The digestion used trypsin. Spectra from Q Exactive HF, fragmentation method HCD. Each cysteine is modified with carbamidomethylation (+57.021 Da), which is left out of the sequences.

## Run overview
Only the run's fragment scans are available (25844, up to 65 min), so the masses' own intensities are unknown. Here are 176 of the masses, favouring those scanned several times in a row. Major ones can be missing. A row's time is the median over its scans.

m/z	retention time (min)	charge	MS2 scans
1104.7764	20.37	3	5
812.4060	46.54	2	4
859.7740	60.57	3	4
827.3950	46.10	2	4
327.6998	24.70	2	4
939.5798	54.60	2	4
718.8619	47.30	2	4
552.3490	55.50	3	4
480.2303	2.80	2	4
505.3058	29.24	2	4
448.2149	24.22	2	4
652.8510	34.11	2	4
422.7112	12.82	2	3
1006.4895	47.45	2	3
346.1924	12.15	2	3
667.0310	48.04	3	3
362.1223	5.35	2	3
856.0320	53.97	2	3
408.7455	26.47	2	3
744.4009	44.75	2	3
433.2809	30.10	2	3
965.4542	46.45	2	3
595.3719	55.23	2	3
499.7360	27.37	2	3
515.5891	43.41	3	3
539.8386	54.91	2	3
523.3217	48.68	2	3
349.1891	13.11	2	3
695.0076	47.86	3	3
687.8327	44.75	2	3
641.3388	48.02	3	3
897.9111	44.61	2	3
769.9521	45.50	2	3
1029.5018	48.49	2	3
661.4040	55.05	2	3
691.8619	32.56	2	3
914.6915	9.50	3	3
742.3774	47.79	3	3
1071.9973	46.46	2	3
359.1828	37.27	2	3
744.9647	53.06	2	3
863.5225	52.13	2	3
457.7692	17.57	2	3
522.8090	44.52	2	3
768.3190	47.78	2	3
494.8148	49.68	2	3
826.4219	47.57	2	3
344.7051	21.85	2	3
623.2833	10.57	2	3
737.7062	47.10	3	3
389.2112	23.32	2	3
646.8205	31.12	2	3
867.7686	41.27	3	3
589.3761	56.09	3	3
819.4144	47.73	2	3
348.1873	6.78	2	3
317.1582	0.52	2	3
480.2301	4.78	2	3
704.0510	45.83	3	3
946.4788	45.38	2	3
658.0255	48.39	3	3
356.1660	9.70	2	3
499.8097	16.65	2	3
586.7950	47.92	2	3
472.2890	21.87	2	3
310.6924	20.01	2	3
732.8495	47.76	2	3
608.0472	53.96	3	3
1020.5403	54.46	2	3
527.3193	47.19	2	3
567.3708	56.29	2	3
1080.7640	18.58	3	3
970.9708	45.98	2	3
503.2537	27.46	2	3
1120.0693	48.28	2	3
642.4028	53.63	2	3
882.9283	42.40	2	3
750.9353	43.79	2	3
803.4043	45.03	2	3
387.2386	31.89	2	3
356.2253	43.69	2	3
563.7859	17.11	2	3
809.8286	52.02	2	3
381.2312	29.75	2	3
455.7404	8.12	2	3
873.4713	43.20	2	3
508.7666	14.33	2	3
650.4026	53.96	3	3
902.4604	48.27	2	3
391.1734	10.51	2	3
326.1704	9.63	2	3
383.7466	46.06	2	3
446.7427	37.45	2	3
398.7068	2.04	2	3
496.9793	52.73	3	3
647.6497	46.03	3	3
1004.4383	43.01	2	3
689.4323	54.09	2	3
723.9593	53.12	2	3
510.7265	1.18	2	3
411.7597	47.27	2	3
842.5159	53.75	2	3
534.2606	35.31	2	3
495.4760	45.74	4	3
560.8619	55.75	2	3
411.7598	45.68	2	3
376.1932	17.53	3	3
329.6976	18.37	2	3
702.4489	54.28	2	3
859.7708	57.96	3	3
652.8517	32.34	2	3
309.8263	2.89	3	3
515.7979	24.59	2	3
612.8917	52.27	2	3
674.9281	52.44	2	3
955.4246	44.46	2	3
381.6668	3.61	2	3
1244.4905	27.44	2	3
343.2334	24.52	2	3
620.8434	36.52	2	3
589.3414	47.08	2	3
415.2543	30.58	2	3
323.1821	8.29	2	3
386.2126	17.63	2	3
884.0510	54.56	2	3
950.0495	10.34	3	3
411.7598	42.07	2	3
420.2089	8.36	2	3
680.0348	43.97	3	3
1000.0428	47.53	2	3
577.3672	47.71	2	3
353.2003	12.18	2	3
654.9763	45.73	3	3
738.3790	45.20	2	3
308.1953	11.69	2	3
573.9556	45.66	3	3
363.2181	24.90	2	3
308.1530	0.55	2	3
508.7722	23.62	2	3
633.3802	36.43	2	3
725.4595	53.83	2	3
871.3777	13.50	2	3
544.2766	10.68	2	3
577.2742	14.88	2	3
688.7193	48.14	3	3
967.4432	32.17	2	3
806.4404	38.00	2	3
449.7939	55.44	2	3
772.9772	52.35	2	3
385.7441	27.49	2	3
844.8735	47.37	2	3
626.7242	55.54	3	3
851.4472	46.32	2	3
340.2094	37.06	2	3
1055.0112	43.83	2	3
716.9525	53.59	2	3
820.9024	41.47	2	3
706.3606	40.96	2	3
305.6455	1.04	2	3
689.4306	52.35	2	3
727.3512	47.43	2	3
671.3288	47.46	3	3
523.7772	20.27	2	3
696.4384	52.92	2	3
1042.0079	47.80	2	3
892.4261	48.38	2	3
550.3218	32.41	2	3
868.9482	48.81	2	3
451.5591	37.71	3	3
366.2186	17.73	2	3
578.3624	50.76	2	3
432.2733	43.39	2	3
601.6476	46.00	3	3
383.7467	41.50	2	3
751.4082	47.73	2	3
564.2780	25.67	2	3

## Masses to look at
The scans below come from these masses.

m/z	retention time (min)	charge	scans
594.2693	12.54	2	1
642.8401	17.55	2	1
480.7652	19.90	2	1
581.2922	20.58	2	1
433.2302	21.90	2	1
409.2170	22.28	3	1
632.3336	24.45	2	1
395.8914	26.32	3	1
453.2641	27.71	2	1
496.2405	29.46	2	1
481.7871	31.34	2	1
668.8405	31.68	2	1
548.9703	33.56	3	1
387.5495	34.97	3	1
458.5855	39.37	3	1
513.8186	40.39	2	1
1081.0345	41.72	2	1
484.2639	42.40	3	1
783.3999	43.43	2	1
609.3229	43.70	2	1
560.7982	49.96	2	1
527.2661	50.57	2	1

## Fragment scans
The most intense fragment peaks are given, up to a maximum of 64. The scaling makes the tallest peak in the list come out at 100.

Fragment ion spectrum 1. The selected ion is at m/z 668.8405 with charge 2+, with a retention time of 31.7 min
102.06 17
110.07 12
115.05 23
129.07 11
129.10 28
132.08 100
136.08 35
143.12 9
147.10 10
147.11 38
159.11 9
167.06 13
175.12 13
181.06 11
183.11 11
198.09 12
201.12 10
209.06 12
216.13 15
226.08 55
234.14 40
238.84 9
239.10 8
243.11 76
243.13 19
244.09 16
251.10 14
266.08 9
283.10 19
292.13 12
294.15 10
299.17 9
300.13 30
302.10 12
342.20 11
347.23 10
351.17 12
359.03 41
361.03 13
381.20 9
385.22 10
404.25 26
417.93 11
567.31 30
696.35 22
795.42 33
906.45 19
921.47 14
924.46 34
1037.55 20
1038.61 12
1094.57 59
Interpreted peaks: 243.11 (b2), 1094.57 (y10), 226.08 (b2-NH3), 234.14 (y2), 147.11 (y1), 136.08 (Imm-Y), 924.46 (y8), 795.42 (y7), 567.31 (y5), 300.13 (b3), 129.10 (y1-H2O), 404.25 (y4), 696.35 (y6), 1037.55 (y9), 283.10 (b3-NH3), 906.45 (y8-H2O), 243.13 (LE internal), 102.06 (Imm-E), 216.13 (y2-H2O), 183.11 (IS-H2O internal), 342.20 (LEV internal), 201.12 (IS internal), 347.23 (y3)
Sequence: NQGLEVEYGISK (prob. 99%)

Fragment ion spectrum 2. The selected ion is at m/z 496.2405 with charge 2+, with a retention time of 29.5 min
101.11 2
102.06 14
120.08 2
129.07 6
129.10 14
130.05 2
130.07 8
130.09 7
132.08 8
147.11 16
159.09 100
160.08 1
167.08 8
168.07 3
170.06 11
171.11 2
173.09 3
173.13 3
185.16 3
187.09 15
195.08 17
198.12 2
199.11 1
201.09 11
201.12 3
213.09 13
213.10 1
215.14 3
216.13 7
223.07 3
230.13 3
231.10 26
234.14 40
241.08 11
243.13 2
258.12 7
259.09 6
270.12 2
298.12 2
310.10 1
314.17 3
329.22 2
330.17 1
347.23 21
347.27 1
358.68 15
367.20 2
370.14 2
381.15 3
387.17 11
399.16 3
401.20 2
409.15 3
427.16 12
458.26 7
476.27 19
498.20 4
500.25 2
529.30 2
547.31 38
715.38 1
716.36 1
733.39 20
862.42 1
Interpreted peaks: 159.09 (Imm-W), 234.14 (y2), 547.31 (y5), 231.10 (a2), 347.23 (y3), 733.39 (y6), 476.27 (y4), 147.11 (y1), 358.68 (y6-NH3++), 102.06 (a1), 129.10 (y1-H2O), 427.16 (b3-H2O), 387.17 (EWA internal), 241.08 (b2-H2O), 201.09 (AE internal), 130.09 (y1-NH3), 458.26 (y4-H2O), 258.12 (WA internal), 216.13 (y2-H2O), 259.09 (b2), 498.20 (b4-H2O), 314.17 (AEL internal), 230.13 (y4-NH3++), 215.14 (EL-CO internal), 201.12 (LS internal), 173.13 (LS-CO internal), 173.09 (AE-CO internal), 529.30 (y5-H2O), 401.20 (AELS internal), 500.25 (WAEL internal), 329.22 (y3-H2O), 243.13 (EL internal), 367.20 (y6++), 101.11 (Imm-K), 330.17 (ELS internal), 715.38 (y6-H2O), 716.36 (y6-NH3)
Sequence: EEWAELSK (prob. 99%)

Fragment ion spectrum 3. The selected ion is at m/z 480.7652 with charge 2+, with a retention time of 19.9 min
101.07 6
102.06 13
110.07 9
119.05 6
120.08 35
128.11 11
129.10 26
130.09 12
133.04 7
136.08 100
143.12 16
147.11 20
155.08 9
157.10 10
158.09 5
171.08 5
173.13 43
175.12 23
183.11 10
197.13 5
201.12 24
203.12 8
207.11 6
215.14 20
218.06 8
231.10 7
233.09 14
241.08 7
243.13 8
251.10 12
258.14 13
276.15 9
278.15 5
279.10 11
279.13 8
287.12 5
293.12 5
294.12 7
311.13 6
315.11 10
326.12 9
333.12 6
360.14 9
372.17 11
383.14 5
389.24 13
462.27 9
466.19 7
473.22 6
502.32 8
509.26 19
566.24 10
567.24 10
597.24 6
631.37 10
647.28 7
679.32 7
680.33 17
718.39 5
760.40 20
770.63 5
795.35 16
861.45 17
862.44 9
Interpreted peaks: 173.13 (a2), 129.10 (y1-H2O), 201.12 (b2), 147.11 (y1), 760.40 (y6), 861.45 (y7), 389.24 (y3), 102.06 (Imm-E), 258.14 (y2-H2O), 130.09 (y1-NH3), 372.17 (EEI internal), 631.37 (y5), 183.11 (b2-H2O), 276.15 (y2), 360.14 (TEE internal), 502.32 (y4), 473.22 (TEEI internal)
Sequence: VTEEIIEK (prob. 50%); VTEEILEK (prob. 50%)
The I/L forms fit the peaks equally well.

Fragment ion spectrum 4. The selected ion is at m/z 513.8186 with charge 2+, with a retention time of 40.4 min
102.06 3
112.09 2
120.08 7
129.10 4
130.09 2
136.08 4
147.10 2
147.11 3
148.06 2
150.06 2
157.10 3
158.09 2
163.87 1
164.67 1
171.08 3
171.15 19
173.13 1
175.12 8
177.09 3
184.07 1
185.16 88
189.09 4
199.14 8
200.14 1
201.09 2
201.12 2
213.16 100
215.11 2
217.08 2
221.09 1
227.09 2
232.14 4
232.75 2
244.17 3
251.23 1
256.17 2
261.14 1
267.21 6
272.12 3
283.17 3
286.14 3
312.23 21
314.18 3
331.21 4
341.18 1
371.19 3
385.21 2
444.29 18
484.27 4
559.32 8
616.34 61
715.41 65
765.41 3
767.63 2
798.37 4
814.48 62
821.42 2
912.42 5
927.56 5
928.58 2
Interpreted peaks: 213.16 (b2), 185.16 (a2), 715.41 (y7), 814.48 (y8), 616.34 (y6), 312.23 (b3), 171.15 (VV-CO internal), 444.29 (y4), 199.14 (VV internal), 175.12 (y1), 559.32 (y5), 927.56 (y9), 331.21 (y3), 232.14 (y2), 129.10 (VG-CO internal), 272.12 (VGD internal), 314.18 (y3-NH3), 286.14 (GDI internal), 371.19 (VVGD internal), 157.10 (VG internal), 256.17 (VVG internal), 215.11 (y2-NH3), 385.21 (VGDI internal), 112.09 (Imm-R-NH3), 158.09 (y1-NH3)
Sequence: VLVVGDIVGR (prob. 99%)

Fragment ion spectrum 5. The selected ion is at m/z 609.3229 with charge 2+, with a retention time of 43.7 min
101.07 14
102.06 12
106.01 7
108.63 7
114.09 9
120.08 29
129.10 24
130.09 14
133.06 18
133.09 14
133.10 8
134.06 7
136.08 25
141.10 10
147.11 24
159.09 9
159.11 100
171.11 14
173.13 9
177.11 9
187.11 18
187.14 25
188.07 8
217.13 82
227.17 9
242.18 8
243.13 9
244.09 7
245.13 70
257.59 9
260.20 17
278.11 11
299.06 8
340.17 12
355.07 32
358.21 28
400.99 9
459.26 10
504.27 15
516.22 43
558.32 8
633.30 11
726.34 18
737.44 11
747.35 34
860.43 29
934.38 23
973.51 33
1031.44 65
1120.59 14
Interpreted peaks: 217.13 (a2), 245.13 (b2), 747.35 (y6), 973.51 (y8), 120.08 (Imm-F), 860.43 (y7), 358.21 (b3), 147.11 (y1), 129.10 (y1-H2O), 260.20 (y2), 504.27 (y4), 1120.59 (y9), 130.09 (y1-NH3), 102.06 (Imm-E), 242.18 (y2-H2O)
Sequence: PFLINEDELK (prob. 99%)

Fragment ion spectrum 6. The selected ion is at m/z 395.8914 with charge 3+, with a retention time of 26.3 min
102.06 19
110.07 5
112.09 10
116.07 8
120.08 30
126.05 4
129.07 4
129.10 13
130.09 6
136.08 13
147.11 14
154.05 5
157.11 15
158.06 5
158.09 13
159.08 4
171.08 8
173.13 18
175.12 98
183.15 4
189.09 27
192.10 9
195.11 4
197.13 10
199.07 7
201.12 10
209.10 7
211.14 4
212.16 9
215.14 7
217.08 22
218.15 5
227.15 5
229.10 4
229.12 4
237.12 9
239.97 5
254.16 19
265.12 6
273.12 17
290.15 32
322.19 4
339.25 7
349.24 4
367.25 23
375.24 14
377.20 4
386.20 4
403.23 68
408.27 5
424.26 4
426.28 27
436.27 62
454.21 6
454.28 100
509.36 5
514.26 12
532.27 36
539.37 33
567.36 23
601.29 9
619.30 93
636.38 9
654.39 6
Interpreted peaks: 454.28 (b4), 175.12 (y1), 619.30 (y5), 403.23 (y3), 436.27 (b4-H2O), 532.27 (y4), 539.37 (a5), 290.15 (y2), 426.28 (a4), 189.09 (SE-CO internal), 367.25 (b3), 567.36 (b5), 217.08 (SE internal), 102.06 (Imm-E), 254.16 (b2), 173.13 (IS-CO internal), 273.12 (y2-NH3), 157.11 (y1-H2O), 158.09 (y1-NH3), 514.26 (y4-H2O), 201.12 (IS internal), 112.09 (Imm-R-NH3), 601.29 (y5-H2O), 636.38 (b6-H2O), 199.07 (SE-H2O internal), 339.25 (a3), 654.39 (b6), 183.15 (PI-CO internal), 386.20 (y3-NH3), 229.12 (ID internal), 349.24 (b3-H2O), 211.14 (PI internal)
Sequence: RPISISEIDR (prob. 99%)

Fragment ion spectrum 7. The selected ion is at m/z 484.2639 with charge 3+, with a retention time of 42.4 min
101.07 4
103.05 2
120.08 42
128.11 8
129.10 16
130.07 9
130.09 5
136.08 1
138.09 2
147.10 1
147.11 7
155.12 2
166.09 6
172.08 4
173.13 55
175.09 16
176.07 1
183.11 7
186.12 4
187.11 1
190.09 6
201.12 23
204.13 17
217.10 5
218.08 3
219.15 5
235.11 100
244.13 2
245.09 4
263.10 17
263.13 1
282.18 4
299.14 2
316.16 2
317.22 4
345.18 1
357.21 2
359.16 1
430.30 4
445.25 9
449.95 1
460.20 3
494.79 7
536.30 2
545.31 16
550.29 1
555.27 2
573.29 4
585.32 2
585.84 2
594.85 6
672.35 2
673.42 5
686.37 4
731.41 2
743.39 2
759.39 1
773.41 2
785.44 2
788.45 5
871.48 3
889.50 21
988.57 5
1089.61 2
Interpreted peaks: 235.11 (a2), 173.13 (VT-CO internal), 120.08 (Imm-F), 201.12 (VT internal), 889.50 (y8), 204.13 (y2), 263.10 (b2), 129.10 (y1-H2O), 545.31 (y10++), 445.25 (y8++), 494.79 (y9++), 183.11 (VT-H2O internal), 147.11 (y1), 594.85 (y11++), 988.57 (y9), 130.09 (y1-NH3), 673.42 (y6), 788.45 (y7), 430.30 (y4), 317.22 (y3), 245.09 (b2-H2O), 186.12 (y2-H2O), 460.20 (TDKD internal), 871.48 (y8-H2O), 536.30 (y10-H2O++), 244.13 (DK internal), 585.84 (y11-H2O++), 357.21 (KDL internal), 1089.61 (y10), 345.18 (TDK internal), 187.11 (y2-NH3), 359.16 (DKD internal)
Sequence: DFVTVTDKDLLGK (prob. 99%)

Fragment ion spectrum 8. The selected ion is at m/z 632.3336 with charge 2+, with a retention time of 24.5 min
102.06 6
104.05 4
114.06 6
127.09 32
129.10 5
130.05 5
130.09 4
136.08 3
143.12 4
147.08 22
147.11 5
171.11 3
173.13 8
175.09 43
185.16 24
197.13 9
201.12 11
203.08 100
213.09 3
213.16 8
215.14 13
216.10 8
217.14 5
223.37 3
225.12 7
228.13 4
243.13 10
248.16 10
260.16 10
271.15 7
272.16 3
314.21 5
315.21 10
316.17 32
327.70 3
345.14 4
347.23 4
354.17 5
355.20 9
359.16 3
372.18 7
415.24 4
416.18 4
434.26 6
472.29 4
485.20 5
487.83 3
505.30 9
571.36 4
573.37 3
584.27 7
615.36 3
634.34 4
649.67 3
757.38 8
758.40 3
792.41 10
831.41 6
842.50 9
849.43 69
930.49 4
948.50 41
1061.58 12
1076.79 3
Interpreted peaks: 203.08 (b2), 849.43 (y9), 175.09 (a2), 948.50 (y10), 316.17 (b3), 185.16 (IV-CO internal), 1061.58 (y11), 201.12 (VT internal), 792.41 (y8), 248.16 (y2), 505.30 (y5), 173.13 (VT-CO internal), 213.16 (IV internal), 216.10 (GGT internal), 434.26 (y4), 102.06 (Imm-E), 831.41 (y9-H2O), 147.11 (y1), 129.10 (y1-H2O), 130.09 (y1-NH3), 104.05 (Imm-M), 930.49 (y10-H2O), 634.34 (y6), 347.23 (y3), 415.24 (b4), 359.16 (GTEA internal)
Sequence: AMIVGGTEASVTK (prob. 99%)

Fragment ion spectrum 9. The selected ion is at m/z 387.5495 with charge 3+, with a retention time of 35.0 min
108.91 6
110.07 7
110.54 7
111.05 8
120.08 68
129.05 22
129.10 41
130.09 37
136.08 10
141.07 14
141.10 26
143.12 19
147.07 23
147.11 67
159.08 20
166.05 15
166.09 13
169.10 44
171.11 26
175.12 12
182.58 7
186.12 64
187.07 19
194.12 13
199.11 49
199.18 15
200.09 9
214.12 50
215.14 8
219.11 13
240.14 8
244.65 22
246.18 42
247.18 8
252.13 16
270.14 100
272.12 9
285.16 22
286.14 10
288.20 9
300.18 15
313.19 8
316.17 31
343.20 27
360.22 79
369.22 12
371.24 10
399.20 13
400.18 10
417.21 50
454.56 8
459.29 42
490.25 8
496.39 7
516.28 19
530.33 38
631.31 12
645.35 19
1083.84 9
Interpreted peaks: 270.14 (b3), 360.22 (y3), 120.08 (Imm-F), 147.11 (y1), 186.12 (VN-CO internal), 214.12 (VN internal), 417.21 (b4), 199.11 (b2), 169.10 (PA internal), 459.29 (y4), 246.18 (y2), 129.10 (y1-H2O), 530.33 (y5), 130.09 (y1-NH3), 316.17 (PAF internal), 343.20 (y3-NH3), 141.10 (PA-CO internal), 171.11 (a2), 285.16 (AVN internal), 159.08 (DA-CO internal), 645.35 (y6), 516.28 (b5), 187.07 (DA internal), 252.13 (b3-H2O), 399.20 (b4-H2O), 219.11 (AF internal), 631.31 (b6), 400.18 (DAVN internal), 286.14 (VDA internal), 313.19 (VNV internal)
Sequence: TPAFVDAVNVK (prob. 99%)

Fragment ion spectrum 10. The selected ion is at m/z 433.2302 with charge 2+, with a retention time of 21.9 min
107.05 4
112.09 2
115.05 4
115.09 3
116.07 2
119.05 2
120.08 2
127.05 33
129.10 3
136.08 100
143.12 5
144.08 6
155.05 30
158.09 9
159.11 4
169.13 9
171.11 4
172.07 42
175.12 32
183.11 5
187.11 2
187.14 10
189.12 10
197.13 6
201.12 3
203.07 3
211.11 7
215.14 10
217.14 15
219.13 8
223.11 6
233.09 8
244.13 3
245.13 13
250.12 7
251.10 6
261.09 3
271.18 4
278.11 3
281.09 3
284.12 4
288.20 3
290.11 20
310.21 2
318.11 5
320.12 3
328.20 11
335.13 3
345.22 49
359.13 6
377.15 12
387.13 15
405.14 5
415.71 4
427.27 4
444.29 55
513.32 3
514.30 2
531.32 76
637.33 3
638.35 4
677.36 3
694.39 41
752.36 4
Interpreted peaks: 136.08 (Imm-Y), 531.32 (y5), 444.29 (y4), 345.22 (y3), 172.07 (b2), 694.39 (y6), 175.12 (y1), 155.05 (b2-NH3), 328.20 (y3-NH3), 158.09 (y1-NH3), 233.09 (YS-H2O internal), 250.12 (NY-CO internal), 223.11 (YS-CO internal), 144.08 (a2), 251.10 (YS internal), 318.11 (b3-NH3), 405.14 (b4-NH3), 143.12 (GL-CO internal), 171.11 (GL internal), 271.18 (y2-NH3), 427.27 (y4-NH3), 159.11 (SV-CO internal), 288.20 (y2), 278.11 (NY internal), 513.32 (y5-H2O), 335.13 (b3), 244.13 (SVG internal), 677.36 (y6-NH3), 112.09 (Imm-R-NH3), 187.11 (SV internal), 514.30 (y5-NH3)
Sequence: GNYSVGLR (prob. 99%)

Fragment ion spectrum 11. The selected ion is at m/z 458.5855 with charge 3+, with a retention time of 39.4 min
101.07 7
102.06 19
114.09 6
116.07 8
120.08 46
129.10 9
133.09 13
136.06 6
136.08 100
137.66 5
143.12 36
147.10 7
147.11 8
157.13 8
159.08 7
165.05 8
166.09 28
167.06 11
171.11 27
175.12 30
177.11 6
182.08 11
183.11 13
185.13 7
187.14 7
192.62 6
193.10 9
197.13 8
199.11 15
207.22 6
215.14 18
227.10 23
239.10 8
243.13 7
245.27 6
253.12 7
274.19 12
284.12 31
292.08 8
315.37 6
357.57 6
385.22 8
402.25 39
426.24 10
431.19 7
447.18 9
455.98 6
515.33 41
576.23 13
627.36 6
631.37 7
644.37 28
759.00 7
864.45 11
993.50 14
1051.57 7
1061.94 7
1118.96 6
Interpreted peaks: 136.08 (Imm-Y), 515.33 (y4), 402.25 (y3), 143.12 (a2), 284.12 (PEG internal), 175.12 (y1), 644.37 (y5), 171.11 (b2), 227.10 (PE internal), 102.06 (Imm-E), 215.14 (EI-CO internal), 199.11 (PE-CO internal), 993.50 (y8), 576.23 (PEGYE internal), 274.19 (y2), 864.45 (y7), 157.13 (AI-CO internal), 385.22 (y3-NH3), 185.13 (AI internal), 243.13 (EI internal), 101.07 (Imm-Q)
Sequence: VAIPEGYEIQVR (prob. 99%)

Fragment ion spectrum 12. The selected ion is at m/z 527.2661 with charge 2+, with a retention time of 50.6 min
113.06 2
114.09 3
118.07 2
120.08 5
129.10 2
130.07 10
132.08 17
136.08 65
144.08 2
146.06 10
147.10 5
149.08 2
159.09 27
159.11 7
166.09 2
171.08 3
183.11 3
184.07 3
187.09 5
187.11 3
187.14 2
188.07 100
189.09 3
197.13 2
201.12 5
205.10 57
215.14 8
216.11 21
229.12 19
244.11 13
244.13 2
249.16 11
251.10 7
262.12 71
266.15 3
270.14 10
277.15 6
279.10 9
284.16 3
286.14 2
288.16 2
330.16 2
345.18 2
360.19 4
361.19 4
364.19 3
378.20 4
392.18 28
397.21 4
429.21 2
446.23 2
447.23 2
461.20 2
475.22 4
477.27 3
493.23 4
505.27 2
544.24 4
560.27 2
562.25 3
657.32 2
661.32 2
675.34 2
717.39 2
Interpreted peaks: 262.12 (y2), 136.08 (Imm-Y), 205.10 (y1), 392.18 (b3), 159.09 (Imm-W), 229.12 (b2), 244.11 (y2-H2O), 249.16 (YI-CO internal), 270.14 (TSV-H2O internal), 279.10 (DY internal), 215.14 (IT internal), 251.10 (DY-CO internal), 159.11 (SV-CO internal), 277.15 (YI internal), 187.09 (y1-H2O), 201.12 (a2), 361.19 (y3), 493.23 (DYIT internal), 360.19 (YIT-H2O internal), 378.20 (YIT internal), 187.11 (SV internal), 477.27 (a4), 364.19 (a3), 505.27 (b4), 197.13 (IT-H2O internal), 345.18 (TSVG internal), 288.16 (TSV internal), 187.14 (IT-CO internal), 675.34 (b6-H2O), 244.13 (SVG internal)
Sequence: IDYITSVGW (prob. 99%)

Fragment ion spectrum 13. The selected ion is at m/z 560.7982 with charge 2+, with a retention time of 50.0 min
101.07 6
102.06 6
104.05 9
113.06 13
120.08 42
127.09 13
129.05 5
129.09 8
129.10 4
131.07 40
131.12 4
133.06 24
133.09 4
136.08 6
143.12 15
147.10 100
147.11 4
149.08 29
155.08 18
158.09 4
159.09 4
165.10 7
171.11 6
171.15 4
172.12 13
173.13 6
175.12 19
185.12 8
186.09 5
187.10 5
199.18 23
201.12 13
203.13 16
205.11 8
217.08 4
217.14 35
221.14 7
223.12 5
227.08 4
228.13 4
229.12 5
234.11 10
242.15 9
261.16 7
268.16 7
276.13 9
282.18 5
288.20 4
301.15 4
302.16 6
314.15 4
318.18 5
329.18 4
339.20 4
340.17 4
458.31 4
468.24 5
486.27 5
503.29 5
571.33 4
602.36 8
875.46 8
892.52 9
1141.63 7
Interpreted peaks: no assignments
Sequence: not identified

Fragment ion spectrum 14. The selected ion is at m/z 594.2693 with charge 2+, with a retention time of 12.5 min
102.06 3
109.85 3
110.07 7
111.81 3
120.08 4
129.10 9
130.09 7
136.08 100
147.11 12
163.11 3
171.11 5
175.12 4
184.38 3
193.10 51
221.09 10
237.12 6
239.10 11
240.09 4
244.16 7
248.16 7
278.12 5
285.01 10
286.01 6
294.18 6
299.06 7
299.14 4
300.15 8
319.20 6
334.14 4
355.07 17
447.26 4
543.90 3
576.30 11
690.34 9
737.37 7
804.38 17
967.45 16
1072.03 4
Interpreted peaks: 136.08 (Imm-Y), 193.10 (a2), 804.38 (y7), 967.45 (y8), 147.11 (y1), 576.30 (y5), 221.09 (b2), 129.10 (y1-H2O), 690.34 (y6), 130.09 (y1-NH3), 248.16 (y2), 319.20 (y3), 278.12 (YN internal), 447.26 (y4), 102.06 (Imm-E)
Sequence: GYYNNEQATK (prob. 99%)

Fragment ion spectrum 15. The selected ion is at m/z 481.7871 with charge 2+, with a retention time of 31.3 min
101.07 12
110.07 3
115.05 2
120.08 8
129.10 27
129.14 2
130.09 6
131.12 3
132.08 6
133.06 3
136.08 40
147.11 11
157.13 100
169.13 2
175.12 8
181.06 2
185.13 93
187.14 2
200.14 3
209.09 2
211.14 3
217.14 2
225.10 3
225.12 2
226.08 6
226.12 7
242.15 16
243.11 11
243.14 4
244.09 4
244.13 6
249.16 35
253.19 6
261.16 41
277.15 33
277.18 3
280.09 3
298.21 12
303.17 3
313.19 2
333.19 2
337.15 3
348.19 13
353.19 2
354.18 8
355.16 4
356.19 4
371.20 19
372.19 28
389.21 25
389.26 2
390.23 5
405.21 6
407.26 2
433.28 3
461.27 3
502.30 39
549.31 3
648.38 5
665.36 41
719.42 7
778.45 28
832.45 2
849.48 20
Interpreted peaks: 157.13 (a2), 185.13 (b2), 665.36 (y5), 261.16 (y2), 136.08 (Imm-Y), 502.30 (y4), 249.16 (LY-CO internal), 277.15 (LY internal), 778.45 (y6), 372.19 (y3-NH3), 129.10 (y1-H2O), 389.21 (y3), 849.48 (y7), 371.20 (y3-H2O), 242.15 (IQ internal), 348.19 (ALY internal), 298.21 (b3), 101.07 (Imm-Q), 243.11 (QN internal), 147.11 (y1), 244.13 (y2-NH3), 130.09 (y1-NH3), 405.21 (YIQ internal), 356.19 (IQN internal), 243.14 (y2-H2O), 461.27 (b4), 433.28 (a4), 333.19 (y5++), 832.45 (y7-NH3)
Sequence: LALYIQNK (prob. 99%)

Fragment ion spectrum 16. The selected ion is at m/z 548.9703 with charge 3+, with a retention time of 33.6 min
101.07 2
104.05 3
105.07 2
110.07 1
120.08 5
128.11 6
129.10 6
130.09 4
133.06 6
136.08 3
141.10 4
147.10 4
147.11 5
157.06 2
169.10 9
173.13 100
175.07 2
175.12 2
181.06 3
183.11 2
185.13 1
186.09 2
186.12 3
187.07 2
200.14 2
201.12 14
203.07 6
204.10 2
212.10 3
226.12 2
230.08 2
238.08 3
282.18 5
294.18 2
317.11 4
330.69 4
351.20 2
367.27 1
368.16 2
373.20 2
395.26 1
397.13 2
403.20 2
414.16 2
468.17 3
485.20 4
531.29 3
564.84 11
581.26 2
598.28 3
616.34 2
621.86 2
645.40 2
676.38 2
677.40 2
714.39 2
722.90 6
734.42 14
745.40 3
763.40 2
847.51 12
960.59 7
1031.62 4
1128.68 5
Interpreted peaks: 173.13 (a2), 201.12 (b2), 734.42 (y7), 847.51 (y8), 564.84 (y11++), 169.10 (PA internal), 960.59 (y9), 129.10 (y1-H2O), 722.90 (y14++), 203.07 (SD internal), 1128.68 (y11), 147.11 (y1), 120.08 (Imm-F), 282.18 (PAL internal), 317.11 (SDN internal), 1031.62 (y10), 330.69 (y6-NH3++), 141.10 (PA-CO internal), 130.09 (y1-NH3), 212.10 (NP internal), 531.29 (y5-H2O), 186.12 (GK internal), 677.40 (y6), 175.07 (SD-CO internal), 294.18 (y2), 621.86 (y12++), 230.08 (DN internal), 403.20 (PTGF internal), 351.20 (y3), 183.11 (b2-H2O), 185.13 (AL internal), 395.26 (PALL internal)
Sequence: SISDNPALLGKPTGFK (prob. 99%)

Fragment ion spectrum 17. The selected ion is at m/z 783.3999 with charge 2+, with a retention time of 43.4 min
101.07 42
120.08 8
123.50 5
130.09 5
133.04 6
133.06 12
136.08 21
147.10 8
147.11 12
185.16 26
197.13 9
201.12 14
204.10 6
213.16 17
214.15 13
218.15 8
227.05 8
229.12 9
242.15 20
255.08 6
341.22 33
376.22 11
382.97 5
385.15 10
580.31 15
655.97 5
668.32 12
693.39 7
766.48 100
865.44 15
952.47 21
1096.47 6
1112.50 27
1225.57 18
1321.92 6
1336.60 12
Interpreted peaks: 101.07 (Imm-Q), 341.22 (b3), 1112.50 (y11), 185.16 (a2), 952.47 (y10), 242.15 (IQ internal), 213.16 (b2), 580.31 (y6), 865.44 (y9), 201.12 (y2-NH3), 214.15 (IQ-CO internal), 668.32 (y13-H2O++), 147.11 (y1), 376.22 (y4), 229.12 (DL internal), 218.15 (y2), 120.08 (Imm-F), 693.39 (y7), 133.04 (Imm-C(cam)), 130.09 (y1-NH3)
Sequence: VIQLCSGDLGFSAAK (prob. 99%)

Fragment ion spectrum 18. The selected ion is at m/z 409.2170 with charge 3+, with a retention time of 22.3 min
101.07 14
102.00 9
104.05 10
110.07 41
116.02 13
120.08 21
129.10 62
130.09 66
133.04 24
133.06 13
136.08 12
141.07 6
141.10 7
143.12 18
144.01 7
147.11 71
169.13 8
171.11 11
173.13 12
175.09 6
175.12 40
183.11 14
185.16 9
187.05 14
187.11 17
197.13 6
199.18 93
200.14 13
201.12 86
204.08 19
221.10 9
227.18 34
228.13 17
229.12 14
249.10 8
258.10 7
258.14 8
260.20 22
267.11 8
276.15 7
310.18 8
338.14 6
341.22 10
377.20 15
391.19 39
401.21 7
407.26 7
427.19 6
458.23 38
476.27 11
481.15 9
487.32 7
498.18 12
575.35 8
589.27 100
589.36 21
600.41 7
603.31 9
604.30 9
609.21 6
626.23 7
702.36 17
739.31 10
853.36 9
Interpreted peaks: 147.11 (y1), 130.09 (y1-NH3), 129.10 (y1-H2O), 110.07 (Imm-H), 133.04 (a1), 260.20 (y2), 204.08 (a2), 101.07 (Imm-Q), 498.18 (b4), 341.22 (INL internal), 853.36 (b7), 487.32 (y4), 600.41 (y5), 338.14 (AEH internal), 427.19 (b7++), 609.21 (b5-NH3)
Sequence: CAEHQINLIK (prob. 99%)

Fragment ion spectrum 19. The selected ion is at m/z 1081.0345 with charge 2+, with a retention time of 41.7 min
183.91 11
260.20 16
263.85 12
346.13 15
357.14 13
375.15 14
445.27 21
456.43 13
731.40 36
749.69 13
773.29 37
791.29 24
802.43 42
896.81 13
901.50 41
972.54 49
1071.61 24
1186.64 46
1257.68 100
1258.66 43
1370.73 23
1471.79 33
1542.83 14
Interpreted peaks: 1257.68 (y13), 972.54 (y10), 1186.64 (y12), 802.43 (y8), 901.50 (y9), 773.29 (b8-H2O), 731.40 (y7), 1471.79 (y15), 1071.61 (y11), 791.29 (b8), 1370.73 (y14), 445.27 (y4), 260.20 (y2), 1542.83 (y16), 375.15 (b4), 357.14 (b4-H2O)
Sequence: SGETEDATIADVAVATNAGQIK (prob. 99%)

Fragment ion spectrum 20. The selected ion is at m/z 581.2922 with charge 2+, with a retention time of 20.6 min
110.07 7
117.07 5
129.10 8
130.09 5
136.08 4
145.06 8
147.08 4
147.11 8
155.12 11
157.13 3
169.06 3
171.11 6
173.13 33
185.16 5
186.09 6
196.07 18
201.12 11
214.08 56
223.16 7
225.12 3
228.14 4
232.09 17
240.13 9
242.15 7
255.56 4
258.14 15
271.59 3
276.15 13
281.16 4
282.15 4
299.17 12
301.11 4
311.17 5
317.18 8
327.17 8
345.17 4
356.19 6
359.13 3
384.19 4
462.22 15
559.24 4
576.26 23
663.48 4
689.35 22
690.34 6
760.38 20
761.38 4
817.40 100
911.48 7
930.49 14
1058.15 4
Interpreted peaks: 817.40 (y8), 214.08 (b3-H2O), 173.13 (SL-CO internal), 576.26 (y5), 689.35 (y6), 760.38 (y7), 232.09 (b3), 462.22 (y4), 258.14 (y2-H2O), 930.49 (y9), 276.15 (y2), 299.17 (ALN internal), 201.12 (SL internal), 145.06 (b2), 147.11 (y1), 129.10 (y1-H2O), 327.17 (b4-H2O), 317.18 (a4), 242.15 (LGA internal), 171.11 (LG internal), 356.19 (GALN internal), 117.07 (a2), 130.09 (y1-NH3), 559.24 (y5-NH3), 301.11 (NGE internal), 345.17 (b4), 228.14 (LN internal), 384.19 (b5-H2O)
Sequence: GSSLGALNGEEK (prob. 99%)

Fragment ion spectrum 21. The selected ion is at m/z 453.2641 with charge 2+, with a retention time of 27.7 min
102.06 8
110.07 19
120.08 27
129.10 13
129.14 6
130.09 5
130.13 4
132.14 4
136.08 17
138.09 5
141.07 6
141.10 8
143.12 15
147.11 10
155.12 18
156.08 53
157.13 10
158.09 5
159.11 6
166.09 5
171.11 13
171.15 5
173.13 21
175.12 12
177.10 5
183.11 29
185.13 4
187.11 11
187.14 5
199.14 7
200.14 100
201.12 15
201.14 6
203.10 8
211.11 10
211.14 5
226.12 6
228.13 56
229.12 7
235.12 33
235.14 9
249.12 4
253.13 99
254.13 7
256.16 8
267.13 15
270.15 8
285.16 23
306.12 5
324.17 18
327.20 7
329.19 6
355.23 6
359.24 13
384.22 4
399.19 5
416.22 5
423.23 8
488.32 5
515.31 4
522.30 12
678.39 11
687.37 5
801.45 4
Interpreted peaks: 200.14 (a2), 253.13 (y2), 228.13 (b2), 156.08 (y1), 235.12 (y2-H2O), 285.16 (b3), 110.07 (Imm-H), 324.17 (y3), 143.12 (LG-CO internal), 171.11 (LG internal), 522.30 (y5), 678.39 (y7), 211.11 (b2-NH3), 423.23 (y4), 256.16 (GVV internal), 199.14 (VV internal), 355.23 (GVVV internal), 171.15 (VV-CO internal), 384.22 (b4)
Sequence: NLGVVVAPH (prob. 99%)

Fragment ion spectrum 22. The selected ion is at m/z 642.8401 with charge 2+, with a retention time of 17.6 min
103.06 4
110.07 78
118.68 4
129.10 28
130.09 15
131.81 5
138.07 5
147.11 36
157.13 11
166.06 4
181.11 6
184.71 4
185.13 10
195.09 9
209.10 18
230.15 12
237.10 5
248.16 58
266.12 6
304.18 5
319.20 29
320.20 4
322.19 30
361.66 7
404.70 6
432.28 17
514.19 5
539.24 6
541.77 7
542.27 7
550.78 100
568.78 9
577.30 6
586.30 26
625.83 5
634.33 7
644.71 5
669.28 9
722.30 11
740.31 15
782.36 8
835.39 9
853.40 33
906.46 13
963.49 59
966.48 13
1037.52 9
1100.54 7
Interpreted peaks: 550.78 (y10++), 110.07 (Imm-H), 963.49 (y9), 248.16 (y2), 147.11 (y1), 853.40 (b8), 322.19 (b3), 319.20 (y3), 129.10 (y1-H2O), 586.30 (y11++), 209.10 (AH internal), 432.28 (y4), 740.31 (b7), 130.09 (y1-NH3), 966.48 (b9), 230.15 (y2-H2O), 722.30 (b7-H2O), 157.13 (a2), 185.13 (b2), 1037.52 (b10), 195.09 (HG internal), 835.39 (b8-H2O), 542.27 (y10-NH3++), 541.77 (y10-H2O++), 361.66 (b7-H2O++), 539.24 (b5), 577.30 (y11-H2O++), 181.11 (AH-CO internal), 304.18 (b3-H2O)
Sequence: IAHGCNSILATK (prob. 99%)

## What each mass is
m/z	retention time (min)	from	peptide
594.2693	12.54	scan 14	GYYNNEQATK
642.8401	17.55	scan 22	IAHGCNSILATK
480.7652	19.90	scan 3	VTEEIIEK (I or L uncertain)
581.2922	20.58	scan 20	GSSLGALNGEEK
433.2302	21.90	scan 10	GNYSVGLR
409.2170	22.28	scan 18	CAEHQINLIK
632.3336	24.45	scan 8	AMIVGGTEASVTK
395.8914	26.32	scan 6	RPISISEIDR
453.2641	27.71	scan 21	NLGVVVAPH
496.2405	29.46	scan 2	EEWAELSK
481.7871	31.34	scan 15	LALYIQNK
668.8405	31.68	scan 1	NQGLEVEYGISK
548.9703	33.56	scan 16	SISDNPALLGKPTGFK
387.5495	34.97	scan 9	TPAFVDAVNVK
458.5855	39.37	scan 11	VAIPEGYEIQVR
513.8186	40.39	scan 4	VLVVGDIVGR
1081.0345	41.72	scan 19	SGETEDATIADVAVATNAGQIK
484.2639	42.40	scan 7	DFVTVTDKDLLGK
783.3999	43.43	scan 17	VIQLCSGDLGFSAAK
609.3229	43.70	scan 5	PFLINEDELK
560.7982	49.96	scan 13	not assigned
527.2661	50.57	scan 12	IDYITSVGW